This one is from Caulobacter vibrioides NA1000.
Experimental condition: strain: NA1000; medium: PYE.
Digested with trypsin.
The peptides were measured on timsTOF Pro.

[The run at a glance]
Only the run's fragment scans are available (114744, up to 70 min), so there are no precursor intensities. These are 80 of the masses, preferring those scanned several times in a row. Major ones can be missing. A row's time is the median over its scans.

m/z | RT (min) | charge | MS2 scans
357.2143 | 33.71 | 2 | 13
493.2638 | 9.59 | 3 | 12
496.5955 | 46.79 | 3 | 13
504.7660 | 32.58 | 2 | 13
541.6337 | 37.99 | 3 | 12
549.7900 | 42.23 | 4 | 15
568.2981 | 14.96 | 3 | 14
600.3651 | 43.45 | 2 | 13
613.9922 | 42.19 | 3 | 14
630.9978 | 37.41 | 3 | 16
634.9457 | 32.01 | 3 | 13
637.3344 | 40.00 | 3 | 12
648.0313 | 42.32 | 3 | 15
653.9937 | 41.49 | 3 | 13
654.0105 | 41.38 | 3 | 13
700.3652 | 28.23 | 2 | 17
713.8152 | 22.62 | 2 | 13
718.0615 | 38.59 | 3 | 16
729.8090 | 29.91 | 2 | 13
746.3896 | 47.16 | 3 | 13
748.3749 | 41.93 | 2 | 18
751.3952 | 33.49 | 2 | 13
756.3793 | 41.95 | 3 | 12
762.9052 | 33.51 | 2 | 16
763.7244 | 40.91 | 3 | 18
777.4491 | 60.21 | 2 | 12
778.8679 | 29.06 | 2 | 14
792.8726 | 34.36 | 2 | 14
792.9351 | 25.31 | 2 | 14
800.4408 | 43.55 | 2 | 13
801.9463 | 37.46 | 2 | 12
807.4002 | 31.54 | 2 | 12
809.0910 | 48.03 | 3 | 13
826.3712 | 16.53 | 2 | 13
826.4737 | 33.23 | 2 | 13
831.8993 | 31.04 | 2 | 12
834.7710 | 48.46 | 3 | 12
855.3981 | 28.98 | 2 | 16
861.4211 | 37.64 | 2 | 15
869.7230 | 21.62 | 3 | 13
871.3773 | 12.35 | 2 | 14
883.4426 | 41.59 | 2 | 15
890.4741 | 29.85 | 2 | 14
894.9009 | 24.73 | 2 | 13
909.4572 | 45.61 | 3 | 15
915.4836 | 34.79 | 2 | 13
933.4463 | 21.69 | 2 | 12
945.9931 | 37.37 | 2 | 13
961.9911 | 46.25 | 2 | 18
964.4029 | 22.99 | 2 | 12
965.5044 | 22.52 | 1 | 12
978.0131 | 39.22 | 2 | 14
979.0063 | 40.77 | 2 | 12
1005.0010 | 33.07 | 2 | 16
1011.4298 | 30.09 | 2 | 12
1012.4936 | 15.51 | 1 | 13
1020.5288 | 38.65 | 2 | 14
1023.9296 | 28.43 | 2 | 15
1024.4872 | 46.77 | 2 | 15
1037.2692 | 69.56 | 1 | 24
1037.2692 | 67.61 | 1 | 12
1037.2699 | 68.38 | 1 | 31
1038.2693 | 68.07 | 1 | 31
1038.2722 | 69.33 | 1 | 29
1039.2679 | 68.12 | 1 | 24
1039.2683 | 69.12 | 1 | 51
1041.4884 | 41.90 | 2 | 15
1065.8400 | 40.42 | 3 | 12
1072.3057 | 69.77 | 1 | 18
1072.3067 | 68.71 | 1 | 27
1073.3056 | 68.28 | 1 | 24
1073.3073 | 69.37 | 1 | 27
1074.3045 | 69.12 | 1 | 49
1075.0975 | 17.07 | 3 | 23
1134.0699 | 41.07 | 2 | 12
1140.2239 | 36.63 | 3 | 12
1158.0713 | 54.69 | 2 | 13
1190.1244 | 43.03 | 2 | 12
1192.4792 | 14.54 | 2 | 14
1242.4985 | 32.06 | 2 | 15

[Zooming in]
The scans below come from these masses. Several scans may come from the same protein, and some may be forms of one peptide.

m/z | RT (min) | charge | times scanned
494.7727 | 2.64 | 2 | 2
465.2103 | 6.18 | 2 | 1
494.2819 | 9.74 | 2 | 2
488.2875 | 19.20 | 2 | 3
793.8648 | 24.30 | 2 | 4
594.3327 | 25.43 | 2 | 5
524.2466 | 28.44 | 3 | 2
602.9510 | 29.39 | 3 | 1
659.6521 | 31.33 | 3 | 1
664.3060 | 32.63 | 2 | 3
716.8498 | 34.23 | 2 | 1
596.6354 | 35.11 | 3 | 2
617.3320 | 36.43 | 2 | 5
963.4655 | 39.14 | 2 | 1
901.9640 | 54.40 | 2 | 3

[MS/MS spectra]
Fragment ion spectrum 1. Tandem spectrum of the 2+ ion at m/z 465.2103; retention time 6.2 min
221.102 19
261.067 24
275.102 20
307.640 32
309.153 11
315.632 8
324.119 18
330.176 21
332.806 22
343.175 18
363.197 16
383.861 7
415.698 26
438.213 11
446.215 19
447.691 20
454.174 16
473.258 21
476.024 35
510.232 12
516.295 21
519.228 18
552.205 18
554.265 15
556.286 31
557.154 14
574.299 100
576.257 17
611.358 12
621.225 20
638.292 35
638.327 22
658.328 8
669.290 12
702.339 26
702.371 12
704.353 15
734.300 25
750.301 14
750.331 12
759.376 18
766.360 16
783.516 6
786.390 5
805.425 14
Candidates: {"YQQM(+15.99)TSR": "90%"}
Protein: ATP-dependent zinc metalloprotease FtsH (ftsH, B8H444)
Matched peaks:
275.102: b_2-NH3
363.197: y_3
510.232: y_4
638.292: y_5
766.360: y_6

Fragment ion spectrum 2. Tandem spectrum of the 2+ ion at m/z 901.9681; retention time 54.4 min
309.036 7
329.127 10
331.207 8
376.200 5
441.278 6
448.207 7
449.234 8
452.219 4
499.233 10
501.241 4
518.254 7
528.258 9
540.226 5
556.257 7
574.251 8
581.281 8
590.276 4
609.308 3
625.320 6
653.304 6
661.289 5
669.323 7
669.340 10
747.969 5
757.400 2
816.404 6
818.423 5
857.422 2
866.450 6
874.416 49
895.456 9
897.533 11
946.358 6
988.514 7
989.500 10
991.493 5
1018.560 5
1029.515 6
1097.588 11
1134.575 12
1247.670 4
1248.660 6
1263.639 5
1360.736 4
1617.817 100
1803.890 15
Candidates: {"NAPC(+57.02)IIFIDEIDAVGR": "90%"}
Protein: ATP-dependent zinc metalloprotease FtsH (ftsH, B8H444)
Matched peaks:
329.127: int. APC(+57.02)
331.207: y_3
528.258: a_5
556.257: b_5
669.340: b_6
816.404: b_7
874.416: y_8
1134.575: y_10
1247.670: y_11
1360.736: y_12
1617.817: y_14

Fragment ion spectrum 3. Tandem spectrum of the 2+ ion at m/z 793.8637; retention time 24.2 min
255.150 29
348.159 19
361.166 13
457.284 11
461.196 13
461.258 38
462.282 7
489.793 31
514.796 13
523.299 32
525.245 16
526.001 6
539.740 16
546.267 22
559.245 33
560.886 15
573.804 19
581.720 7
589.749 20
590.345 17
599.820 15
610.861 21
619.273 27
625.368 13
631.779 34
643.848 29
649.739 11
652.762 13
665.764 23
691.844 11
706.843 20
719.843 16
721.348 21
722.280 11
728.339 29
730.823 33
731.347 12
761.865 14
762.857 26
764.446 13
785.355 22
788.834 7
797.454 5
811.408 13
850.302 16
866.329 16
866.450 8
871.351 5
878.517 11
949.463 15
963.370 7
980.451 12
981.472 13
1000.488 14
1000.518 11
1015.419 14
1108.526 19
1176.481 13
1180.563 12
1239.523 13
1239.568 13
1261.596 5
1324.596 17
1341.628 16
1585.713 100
Candidates: {"M(+15.99)VTMQDFEQAKDK": "85%", "MVTM(+15.99)QDFEQAKDK": "5%"}
Protein: ATP-dependent zinc metalloprotease FtsH (ftsH, B8H444)
Matched peaks for the first candidate:
348.159: b_3
722.280: b_6
761.865: p-CH4SO²⁺
785.355: p-NH3²⁺
1108.526: y_9
1239.568: y_10

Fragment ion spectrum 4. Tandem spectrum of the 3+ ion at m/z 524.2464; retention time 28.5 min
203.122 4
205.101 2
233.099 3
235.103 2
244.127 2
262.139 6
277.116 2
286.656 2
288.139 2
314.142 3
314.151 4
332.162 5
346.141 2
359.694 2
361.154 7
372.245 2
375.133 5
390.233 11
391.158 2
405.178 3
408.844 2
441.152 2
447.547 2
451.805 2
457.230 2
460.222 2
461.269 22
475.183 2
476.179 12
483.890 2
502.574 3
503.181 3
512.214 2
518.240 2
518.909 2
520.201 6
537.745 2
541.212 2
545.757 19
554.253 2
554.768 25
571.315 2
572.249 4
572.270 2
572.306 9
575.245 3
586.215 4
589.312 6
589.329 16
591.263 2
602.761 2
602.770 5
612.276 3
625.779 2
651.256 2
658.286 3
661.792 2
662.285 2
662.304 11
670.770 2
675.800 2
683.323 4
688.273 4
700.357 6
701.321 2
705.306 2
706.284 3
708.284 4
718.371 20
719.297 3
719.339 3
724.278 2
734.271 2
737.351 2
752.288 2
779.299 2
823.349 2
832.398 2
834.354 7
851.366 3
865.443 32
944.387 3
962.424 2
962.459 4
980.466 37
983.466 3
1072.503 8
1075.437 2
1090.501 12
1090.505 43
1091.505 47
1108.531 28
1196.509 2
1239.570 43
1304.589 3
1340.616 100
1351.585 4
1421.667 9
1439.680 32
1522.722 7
Compared with scan 3, the neutral mass is about 16.00 Da lighter. The peaks in common include scan 3's y_9 and y_10. Shifted by that mass: scan 3's b_3 to 332.162, b_6 to 706.284.
Candidates: {"MVTMQDFEQAKDK": "99%"}
Protein: ATP-dependent zinc metalloprotease FtsH (ftsH, B8H444)
Matched peaks:
203.122: a_2
244.127: y_2-H2O
262.139: y_2
277.116: int. FE
286.656: y_5-NH3²⁺
314.151: b_3-H2O
332.162: b_3
359.694: y_6²⁺
361.154: int. TMQ
375.133: int. MQD
390.233: y_3
391.158: int. QDF
405.178: int. FEQ
460.222: int. VTMQ
461.269: y_4
476.179: int. TMQD
518.240: p-H2O³⁺
520.201: int. QDFE
545.757: y_9-H2O²⁺
554.768: y_9²⁺
571.315: y_5-H2O
572.306: y_5-NH3
589.329: y_5
591.263: b_5
662.304: y_11-NH3²⁺
688.273: b_6-H2O
700.357: y_6-H2O
706.284: b_6
718.371: y_6
865.443: y_7
962.459: y_8-H2O
980.466: y_8
1090.505: y_9-H2O
1091.505: y_9-NH3
1108.531: y_9
1239.570: y_10
1340.616: y_11
1421.667: y_12-H2O
1439.680: y_12

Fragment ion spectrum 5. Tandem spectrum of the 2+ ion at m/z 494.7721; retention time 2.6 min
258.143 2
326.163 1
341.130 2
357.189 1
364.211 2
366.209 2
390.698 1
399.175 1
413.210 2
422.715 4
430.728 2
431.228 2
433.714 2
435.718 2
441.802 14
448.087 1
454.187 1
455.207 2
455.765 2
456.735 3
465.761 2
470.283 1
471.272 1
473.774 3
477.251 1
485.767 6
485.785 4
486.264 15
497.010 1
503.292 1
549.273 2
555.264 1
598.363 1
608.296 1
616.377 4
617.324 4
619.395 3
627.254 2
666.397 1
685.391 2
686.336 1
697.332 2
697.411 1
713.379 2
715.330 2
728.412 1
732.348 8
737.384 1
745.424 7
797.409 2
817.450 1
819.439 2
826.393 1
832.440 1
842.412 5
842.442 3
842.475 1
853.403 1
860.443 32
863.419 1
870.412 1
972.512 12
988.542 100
Candidates: {"KDELRAEK": "98%"}
Protein: Thioredoxin reductase (CCNA_02964, A0A0H3CAF0)
Matched peaks:
258.143: y_2-H2O
357.189: int. RAE
364.211: y_6-H2O²⁺
413.210: b_7-NH3²⁺
430.728: y_7²⁺
431.228: y_7²⁺ 13C
485.767: p-H2O²⁺
486.264: b_4
503.292: y_4
598.363: y_5-H2O
616.377: y_5
745.424: y_6
842.442: b_7
860.443: y_7
988.542: p

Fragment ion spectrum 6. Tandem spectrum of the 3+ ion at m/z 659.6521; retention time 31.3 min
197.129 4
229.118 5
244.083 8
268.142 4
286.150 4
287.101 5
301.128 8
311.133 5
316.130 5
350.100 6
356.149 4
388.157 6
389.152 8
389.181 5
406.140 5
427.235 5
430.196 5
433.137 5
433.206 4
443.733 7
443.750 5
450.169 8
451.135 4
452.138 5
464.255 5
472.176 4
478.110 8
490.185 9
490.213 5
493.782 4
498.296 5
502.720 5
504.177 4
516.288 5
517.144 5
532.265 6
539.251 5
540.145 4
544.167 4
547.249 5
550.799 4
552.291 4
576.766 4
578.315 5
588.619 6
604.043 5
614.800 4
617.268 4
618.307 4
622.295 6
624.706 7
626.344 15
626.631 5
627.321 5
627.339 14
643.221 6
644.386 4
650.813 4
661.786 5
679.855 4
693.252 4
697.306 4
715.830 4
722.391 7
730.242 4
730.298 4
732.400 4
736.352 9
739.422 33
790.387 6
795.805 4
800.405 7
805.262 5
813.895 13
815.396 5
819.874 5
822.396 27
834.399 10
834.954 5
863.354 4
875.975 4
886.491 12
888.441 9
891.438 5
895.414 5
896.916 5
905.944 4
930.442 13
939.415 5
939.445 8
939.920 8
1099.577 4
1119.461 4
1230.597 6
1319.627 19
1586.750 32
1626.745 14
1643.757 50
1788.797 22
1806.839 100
Candidates: {"VAYGDNQDEVFLGHSVAR": "90%"}
Protein: ATP-dependent zinc metalloprotease FtsH (ftsH, B8H444)
Matched peaks:
229.118: int. EV
287.101: int. GDN
443.750: y_8²⁺
552.291: y_5-NH3
626.344: y_6
626.631: y_17³⁺
722.391: y_7-NH3
739.422: y_7
822.396: y_15²⁺
863.354: b_8
886.491: y_8
895.414: y_16-NH3²⁺
930.442: y_17-H2O²⁺
939.445: y_17²⁺
1586.750: y_14
1626.745: y_15-NH3
1806.839: y_16

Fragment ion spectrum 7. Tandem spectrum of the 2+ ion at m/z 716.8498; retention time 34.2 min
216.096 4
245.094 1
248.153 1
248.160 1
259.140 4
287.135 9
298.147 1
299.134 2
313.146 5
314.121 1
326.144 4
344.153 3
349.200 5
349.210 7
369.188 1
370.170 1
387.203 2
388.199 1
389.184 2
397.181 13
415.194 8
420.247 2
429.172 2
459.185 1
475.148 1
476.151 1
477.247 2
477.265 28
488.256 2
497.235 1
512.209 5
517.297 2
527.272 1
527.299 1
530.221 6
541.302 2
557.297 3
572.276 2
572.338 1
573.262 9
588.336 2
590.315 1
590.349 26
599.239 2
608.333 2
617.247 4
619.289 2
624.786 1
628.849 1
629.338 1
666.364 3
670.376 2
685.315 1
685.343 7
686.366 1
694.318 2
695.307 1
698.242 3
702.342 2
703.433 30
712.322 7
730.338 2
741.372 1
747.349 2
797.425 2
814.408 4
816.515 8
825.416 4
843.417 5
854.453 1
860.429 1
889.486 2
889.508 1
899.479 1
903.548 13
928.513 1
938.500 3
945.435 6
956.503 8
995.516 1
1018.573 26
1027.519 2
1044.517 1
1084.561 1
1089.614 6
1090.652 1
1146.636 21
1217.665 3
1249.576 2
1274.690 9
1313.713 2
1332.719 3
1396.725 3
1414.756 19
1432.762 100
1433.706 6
Candidates: {"ALGM(+15.99)VMQLPEGDR": "90%"}
Protein: ATP-dependent zinc metalloprotease FtsH (ftsH, B8H444)
Matched peaks:
389.184: b_4
459.185: y_4-NH3
488.256: b_5
573.262: y_5
619.289: b_6
624.786: y_11²⁺
730.338: b_7-NH3
747.349: b_7
814.408: y_7
843.417: b_8-NH3
860.429: b_8
945.435: y_8
1044.517: y_9

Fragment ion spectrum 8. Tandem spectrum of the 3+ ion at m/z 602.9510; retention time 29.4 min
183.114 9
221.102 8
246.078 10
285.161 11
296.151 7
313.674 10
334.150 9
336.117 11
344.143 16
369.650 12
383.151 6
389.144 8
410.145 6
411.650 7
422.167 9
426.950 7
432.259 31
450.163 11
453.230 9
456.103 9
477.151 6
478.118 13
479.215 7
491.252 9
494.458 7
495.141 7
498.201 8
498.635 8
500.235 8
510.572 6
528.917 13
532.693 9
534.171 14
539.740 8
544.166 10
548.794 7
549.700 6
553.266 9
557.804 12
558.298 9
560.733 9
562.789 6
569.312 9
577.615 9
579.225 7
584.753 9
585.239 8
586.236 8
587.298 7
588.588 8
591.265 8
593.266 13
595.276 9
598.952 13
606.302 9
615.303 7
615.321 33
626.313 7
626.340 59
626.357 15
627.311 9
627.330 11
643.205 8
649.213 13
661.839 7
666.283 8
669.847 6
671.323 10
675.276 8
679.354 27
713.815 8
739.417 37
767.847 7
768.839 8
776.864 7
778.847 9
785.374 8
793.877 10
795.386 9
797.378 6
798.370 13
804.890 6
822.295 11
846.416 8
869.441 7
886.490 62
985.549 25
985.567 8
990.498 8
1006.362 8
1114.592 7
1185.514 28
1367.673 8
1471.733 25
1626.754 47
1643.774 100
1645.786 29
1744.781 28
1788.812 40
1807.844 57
Compared with scan 6, this peptide measures about 170.10 Da lighter. Shared peaks include that scan's y_6, y_7 and y_8.
Candidates: {"YGDNQDEVFLGHSVAR": "99%"}
Protein: ATP-dependent zinc metalloprotease FtsH (ftsH, B8H444)
Matched peaks:
285.161: y_5²⁺
313.674: y_6²⁺
336.117: b_3
344.143: int. DEV
422.167: a_4
432.259: y_4
450.163: b_4
491.252: y_13³⁺
548.794: y_10-H2O²⁺
557.804: y_10²⁺
569.312: y_5
606.302: y_11-H2O²⁺
615.321: y_11²⁺
626.340: y_6
679.354: y_12²⁺
739.417: y_7
785.374: y_14-NH3²⁺
793.877: y_14²⁺
822.295: b_7
886.490: y_8
985.549: y_9
1114.592: y_10
1471.733: y_13
1626.754: y_15-NH3
1643.774: y_15

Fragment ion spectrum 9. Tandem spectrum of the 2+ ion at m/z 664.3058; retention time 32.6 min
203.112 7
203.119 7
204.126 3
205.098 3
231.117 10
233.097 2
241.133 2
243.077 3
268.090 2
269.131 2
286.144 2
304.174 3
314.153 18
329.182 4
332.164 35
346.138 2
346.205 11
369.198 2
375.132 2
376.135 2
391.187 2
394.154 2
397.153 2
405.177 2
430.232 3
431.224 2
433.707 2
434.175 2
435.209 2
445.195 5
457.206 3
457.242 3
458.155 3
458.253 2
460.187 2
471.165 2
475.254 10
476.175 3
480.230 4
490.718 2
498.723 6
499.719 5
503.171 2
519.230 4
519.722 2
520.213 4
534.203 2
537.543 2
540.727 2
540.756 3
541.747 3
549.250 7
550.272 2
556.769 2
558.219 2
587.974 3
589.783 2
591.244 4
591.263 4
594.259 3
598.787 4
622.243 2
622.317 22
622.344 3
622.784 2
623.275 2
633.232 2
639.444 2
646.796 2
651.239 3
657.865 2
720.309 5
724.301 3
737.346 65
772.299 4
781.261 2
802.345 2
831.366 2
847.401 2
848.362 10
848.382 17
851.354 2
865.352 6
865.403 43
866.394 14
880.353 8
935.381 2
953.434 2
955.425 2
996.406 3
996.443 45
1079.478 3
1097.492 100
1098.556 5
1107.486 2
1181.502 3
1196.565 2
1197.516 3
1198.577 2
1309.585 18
Compared with scan 4, this peptide measures about 243.12 Da lighter. Recurring here: that scan's b_3 and b_5. Moved by the same mass: scan 4's y_5 to 346.205 (y_3 here), y_6 to 475.254 (y_4 here), y_7 to 622.317 (y_5 here), y_8 to 737.346 (y_6 here), y_9 to 865.403 (y_7 here).
Candidates: {"MVTMQDFEQAK": "99%"}
Protein: ATP-dependent zinc metalloprotease FtsH (ftsH, B8H444)
Matched peaks:
203.119: a_2
231.117: b_2
233.097: int. TM
304.174: a_3
314.153: b_3-H2O
329.182: y_3-NH3
332.164: b_3
346.205: y_3
375.132: int. MQD
405.177: int. FEQ
445.195: b_4-H2O
457.242: y_4-H2O
475.254: y_4
498.723: y_8²⁺
540.727: y_9-NH3²⁺
549.250: y_9²⁺
589.783: y_10-H2O²⁺
591.263: b_5
598.787: y_10²⁺
622.317: y_5
720.309: y_6-NH3
737.346: y_6
847.401: y_7-H2O
848.382: y_7-NH3
865.403: y_7
996.443: y_8
1079.478: y_9-H2O
1097.492: y_9
1181.502: b_10
1196.565: y_10

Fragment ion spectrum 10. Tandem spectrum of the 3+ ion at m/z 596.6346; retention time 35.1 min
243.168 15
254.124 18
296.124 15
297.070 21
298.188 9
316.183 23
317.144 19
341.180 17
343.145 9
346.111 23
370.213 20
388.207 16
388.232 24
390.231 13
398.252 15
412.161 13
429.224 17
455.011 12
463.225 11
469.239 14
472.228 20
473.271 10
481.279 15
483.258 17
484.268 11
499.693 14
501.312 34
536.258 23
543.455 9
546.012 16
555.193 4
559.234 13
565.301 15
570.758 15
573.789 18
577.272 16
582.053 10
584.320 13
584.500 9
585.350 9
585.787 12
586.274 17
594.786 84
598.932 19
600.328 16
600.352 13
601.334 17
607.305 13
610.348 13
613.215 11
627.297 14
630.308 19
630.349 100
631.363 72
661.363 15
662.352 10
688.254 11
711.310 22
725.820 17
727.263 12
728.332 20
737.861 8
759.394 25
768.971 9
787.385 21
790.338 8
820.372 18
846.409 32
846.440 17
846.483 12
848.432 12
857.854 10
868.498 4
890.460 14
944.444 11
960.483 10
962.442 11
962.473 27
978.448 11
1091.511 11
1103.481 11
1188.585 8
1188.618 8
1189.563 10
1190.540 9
Candidates: {"TLTVNAPMNSEELVNR": "99%"}
Protein: ATP-dependent zinc metalloprotease FtsH (ftsH, B8H444)
Matched peaks:
316.183: b_3
343.145: int. PMN
388.232: y_3
472.228: y_8-NH3²⁺
501.312: y_4
585.787: y_10-H2O²⁺
586.274: y_10-NH3²⁺
594.786: y_10²⁺
600.328: b_6
630.308: y_11²⁺
630.349: y_5
688.254: int. PMNSEE
759.394: y_6
787.385: y_14²⁺
846.440: y_7
960.483: y_8
1091.511: y_9
1188.585: y_10

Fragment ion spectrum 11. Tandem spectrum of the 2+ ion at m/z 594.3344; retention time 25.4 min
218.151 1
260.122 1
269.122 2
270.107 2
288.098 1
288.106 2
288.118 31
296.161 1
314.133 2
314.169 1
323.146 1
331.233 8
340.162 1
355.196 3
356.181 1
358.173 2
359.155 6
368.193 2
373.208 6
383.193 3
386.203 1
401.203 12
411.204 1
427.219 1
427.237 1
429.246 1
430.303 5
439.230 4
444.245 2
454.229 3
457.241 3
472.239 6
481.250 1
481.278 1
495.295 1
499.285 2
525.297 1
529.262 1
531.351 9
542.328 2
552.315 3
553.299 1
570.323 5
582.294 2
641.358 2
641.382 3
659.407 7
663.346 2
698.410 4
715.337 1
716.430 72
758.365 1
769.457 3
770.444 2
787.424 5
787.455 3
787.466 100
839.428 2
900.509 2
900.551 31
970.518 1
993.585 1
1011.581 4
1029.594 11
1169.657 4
Candidates: {"SAEIAGQTVLAK": "99%"}
Protein: ATP-dependent zinc metalloprotease FtsH (ftsH, B8H444)
Matched peaks:
218.151: y_2
260.122: a_3
270.107: b_3-H2O
288.118: b_3
296.161: int. AEI-H2O
314.169: int. AEI
331.233: y_3
358.173: int. AGQT
373.208: a_4
383.193: b_4-H2O
386.203: int. GQTV
401.203: b_4
430.303: y_4
444.245: a_5
454.229: b_5-H2O
472.239: b_5
529.262: b_6
531.351: y_5
659.407: y_6
716.430: y_7
758.365: b_8
769.457: y_8-H2O
770.444: y_8-NH3
787.466: y_8
839.428: b_9-H2O
900.551: y_9
970.518: b_10
1011.581: y_10-H2O
1029.594: y_10

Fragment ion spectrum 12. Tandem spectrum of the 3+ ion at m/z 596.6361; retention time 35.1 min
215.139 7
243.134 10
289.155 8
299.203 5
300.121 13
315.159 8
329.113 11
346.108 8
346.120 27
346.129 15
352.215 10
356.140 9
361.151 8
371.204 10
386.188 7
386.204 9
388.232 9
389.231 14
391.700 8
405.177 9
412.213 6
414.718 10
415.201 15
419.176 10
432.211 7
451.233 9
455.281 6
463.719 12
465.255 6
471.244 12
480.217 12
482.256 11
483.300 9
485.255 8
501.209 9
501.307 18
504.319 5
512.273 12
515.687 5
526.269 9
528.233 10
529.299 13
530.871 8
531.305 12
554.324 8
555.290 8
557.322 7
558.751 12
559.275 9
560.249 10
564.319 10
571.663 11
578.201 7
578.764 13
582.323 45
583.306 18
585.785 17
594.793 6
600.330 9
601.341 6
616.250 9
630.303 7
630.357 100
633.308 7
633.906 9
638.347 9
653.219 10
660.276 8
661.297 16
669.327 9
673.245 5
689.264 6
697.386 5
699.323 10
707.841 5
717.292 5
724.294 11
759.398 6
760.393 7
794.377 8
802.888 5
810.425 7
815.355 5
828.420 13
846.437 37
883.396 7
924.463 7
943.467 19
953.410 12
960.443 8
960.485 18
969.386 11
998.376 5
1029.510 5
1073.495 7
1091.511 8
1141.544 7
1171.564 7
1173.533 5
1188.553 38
The same precursor as scan 10 and at about the same time. The peaks in common include that scan's y_4, y_5, y_6, y_7, y_8, y_9, y_10²⁺ and y_11²⁺.
Candidates: {"TLTVNAPMNSEELVNR": "99%"}
Protein: ATP-dependent zinc metalloprotease FtsH (ftsH, B8H444)
Matched peaks:
215.139: b_2
243.134: int. EL
371.204: y_3-NH3
386.204: int. TVNA
388.232: y_3
414.718: y_7-H2O²⁺
415.201: y_7-NH3²⁺
471.244: int. EELV
483.300: y_4-H2O
501.307: y_4
512.273: b_5-NH3
529.299: b_5
582.323: b_6-H2O
583.306: b_6-NH3
585.785: y_10-H2O²⁺
594.793: y_10²⁺
600.330: b_6
630.303: y_11²⁺
630.357: y_5
697.386: b_7
759.398: y_6
810.425: b_8-H2O
828.420: b_8
846.437: y_7
924.463: b_9-H2O
960.485: y_8
1029.510: b_10
1073.495: y_9-H2O
1091.511: y_9
1171.564: y_10-NH3
1188.553: y_10

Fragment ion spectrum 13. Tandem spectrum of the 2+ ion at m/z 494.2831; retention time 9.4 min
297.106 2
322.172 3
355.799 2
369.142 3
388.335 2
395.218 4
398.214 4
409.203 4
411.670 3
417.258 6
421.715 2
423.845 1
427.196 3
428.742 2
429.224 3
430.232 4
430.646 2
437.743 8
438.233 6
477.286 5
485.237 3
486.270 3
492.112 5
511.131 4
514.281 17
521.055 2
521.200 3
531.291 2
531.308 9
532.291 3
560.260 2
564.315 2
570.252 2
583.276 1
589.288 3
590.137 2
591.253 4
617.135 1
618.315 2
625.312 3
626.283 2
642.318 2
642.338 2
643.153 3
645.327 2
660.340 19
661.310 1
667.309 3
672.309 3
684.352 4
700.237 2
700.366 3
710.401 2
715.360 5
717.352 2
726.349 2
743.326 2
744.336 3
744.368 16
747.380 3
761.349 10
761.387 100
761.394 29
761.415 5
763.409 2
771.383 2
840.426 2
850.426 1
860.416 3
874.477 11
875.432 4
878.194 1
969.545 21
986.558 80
Candidates: {"LLTENKNR": "99%"}
Protein: ATP-dependent zinc metalloprotease FtsH (ftsH, B8H444)
Matched peaks:
398.214: b_7-H2O²⁺
417.258: y_3
428.742: y_7-H2O²⁺
429.224: y_7-NH3²⁺
437.743: y_7²⁺
514.281: y_4-NH3
531.308: y_4
642.338: y_5-H2O
660.340: y_5
744.368: y_6-NH3
761.387: y_6
874.477: y_7

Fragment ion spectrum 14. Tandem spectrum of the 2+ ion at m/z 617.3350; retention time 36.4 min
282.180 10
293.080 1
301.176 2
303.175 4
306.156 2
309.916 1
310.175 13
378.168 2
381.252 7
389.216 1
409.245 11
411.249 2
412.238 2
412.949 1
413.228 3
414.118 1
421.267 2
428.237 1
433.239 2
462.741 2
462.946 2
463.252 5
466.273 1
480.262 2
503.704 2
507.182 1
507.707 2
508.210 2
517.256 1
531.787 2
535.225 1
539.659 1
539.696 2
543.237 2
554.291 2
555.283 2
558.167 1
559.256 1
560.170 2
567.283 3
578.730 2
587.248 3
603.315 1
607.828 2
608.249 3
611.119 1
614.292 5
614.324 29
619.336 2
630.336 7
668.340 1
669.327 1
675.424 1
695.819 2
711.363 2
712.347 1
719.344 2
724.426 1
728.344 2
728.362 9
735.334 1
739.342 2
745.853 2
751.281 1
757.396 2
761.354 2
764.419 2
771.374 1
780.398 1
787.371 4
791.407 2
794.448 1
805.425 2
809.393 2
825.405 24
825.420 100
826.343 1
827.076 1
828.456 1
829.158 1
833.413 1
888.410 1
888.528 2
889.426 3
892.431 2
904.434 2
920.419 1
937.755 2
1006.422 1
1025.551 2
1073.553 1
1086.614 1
Candidates: {"(-17.03)-QVVVPNPDVAGR": "90%"}
Protein: ATP-dependent zinc metalloprotease FtsH (ftsH, B8H444)
Matched peaks:
282.180: a_3
303.175: y_3
310.175: b_3
409.245: b_4
462.741: y_9²⁺
603.315: b_6-NH3
614.324: y_6
728.362: y_7
825.420: y_8

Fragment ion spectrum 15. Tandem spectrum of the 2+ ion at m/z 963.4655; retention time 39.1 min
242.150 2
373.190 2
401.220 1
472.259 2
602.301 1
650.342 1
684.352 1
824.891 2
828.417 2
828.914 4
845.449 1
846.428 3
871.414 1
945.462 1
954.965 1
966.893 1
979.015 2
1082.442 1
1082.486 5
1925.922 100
Candidates: {"ALGMVMQLPEGDRYSMK": "90%"}
Protein: ATP-dependent zinc metalloprotease FtsH (ftsH, B8H444)
Matched peaks:
242.150: b_3
373.190: b_4
472.259: b_5
684.352: y_5
824.891: b_15²⁺
871.414: y_15²⁺
954.965: p-NH3²⁺
1082.486: y_9
1925.922: p

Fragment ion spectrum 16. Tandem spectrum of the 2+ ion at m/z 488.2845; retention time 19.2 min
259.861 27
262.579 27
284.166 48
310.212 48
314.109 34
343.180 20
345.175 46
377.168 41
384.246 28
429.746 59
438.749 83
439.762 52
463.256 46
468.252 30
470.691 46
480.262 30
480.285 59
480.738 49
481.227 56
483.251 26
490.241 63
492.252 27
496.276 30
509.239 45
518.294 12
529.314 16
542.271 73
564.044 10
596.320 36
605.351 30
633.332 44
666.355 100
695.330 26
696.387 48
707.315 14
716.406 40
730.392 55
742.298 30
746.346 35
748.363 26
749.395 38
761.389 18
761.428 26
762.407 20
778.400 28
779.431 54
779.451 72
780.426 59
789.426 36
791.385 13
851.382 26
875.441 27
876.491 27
Candidates: {"VPLADPVHK": "98%"}
Protein: ATP-dependent zinc metalloprotease FtsH (ftsH, B8H444)
Matched peaks:
310.212: b_3
429.746: y_8-H2O²⁺
438.749: y_8²⁺
496.276: b_5
666.355: y_6
761.428: y_7-H2O
762.407: y_7-NH3
779.431: y_7
876.491: y_8

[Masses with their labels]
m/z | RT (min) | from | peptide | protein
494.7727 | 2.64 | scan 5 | KDELRAEK | Thioredoxin reductase (A0A0H3CAF0)
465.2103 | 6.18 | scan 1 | YQQM(+15.99)TSR | ftsH
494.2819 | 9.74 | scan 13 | LLTENKNR | ftsH
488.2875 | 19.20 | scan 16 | VPLADPVHK | ftsH
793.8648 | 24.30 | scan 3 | M(+15.99)VTMQDFEQAKDK (site uncertain) | ftsH
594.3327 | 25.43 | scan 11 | SAEIAGQTVLAK | ftsH
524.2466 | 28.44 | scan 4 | MVTMQDFEQAKDK | ftsH
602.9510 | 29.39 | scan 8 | YGDNQDEVFLGHSVAR | ftsH
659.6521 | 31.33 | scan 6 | VAYGDNQDEVFLGHSVAR | ftsH
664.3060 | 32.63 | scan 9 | MVTMQDFEQAK | ftsH
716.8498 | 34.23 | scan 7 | ALGM(+15.99)VMQLPEGDR | ftsH
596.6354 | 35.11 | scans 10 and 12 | TLTVNAPMNSEELVNR | ftsH
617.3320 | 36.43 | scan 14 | (-17.03)-QVVVPNPDVAGR | ftsH
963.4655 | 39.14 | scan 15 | ALGMVMQLPEGDRYSMK | ftsH
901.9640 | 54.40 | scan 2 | NAPC(+57.02)IIFIDEIDAVGR | ftsH

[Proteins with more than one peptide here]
- Scans 1, 2, 3, 4, 6, 7, 8, 9, 10, 11, 12, 13, 14, 15 and 16: 13 peptides of ATP-dependent zinc metalloprotease FtsH (ftsH, B8H444). These scans cover residues 50-61, 67-82, 140-147, 242-257, 315-326, 378-390, 424-432, 441-464 and 515-532 of its 626 residues.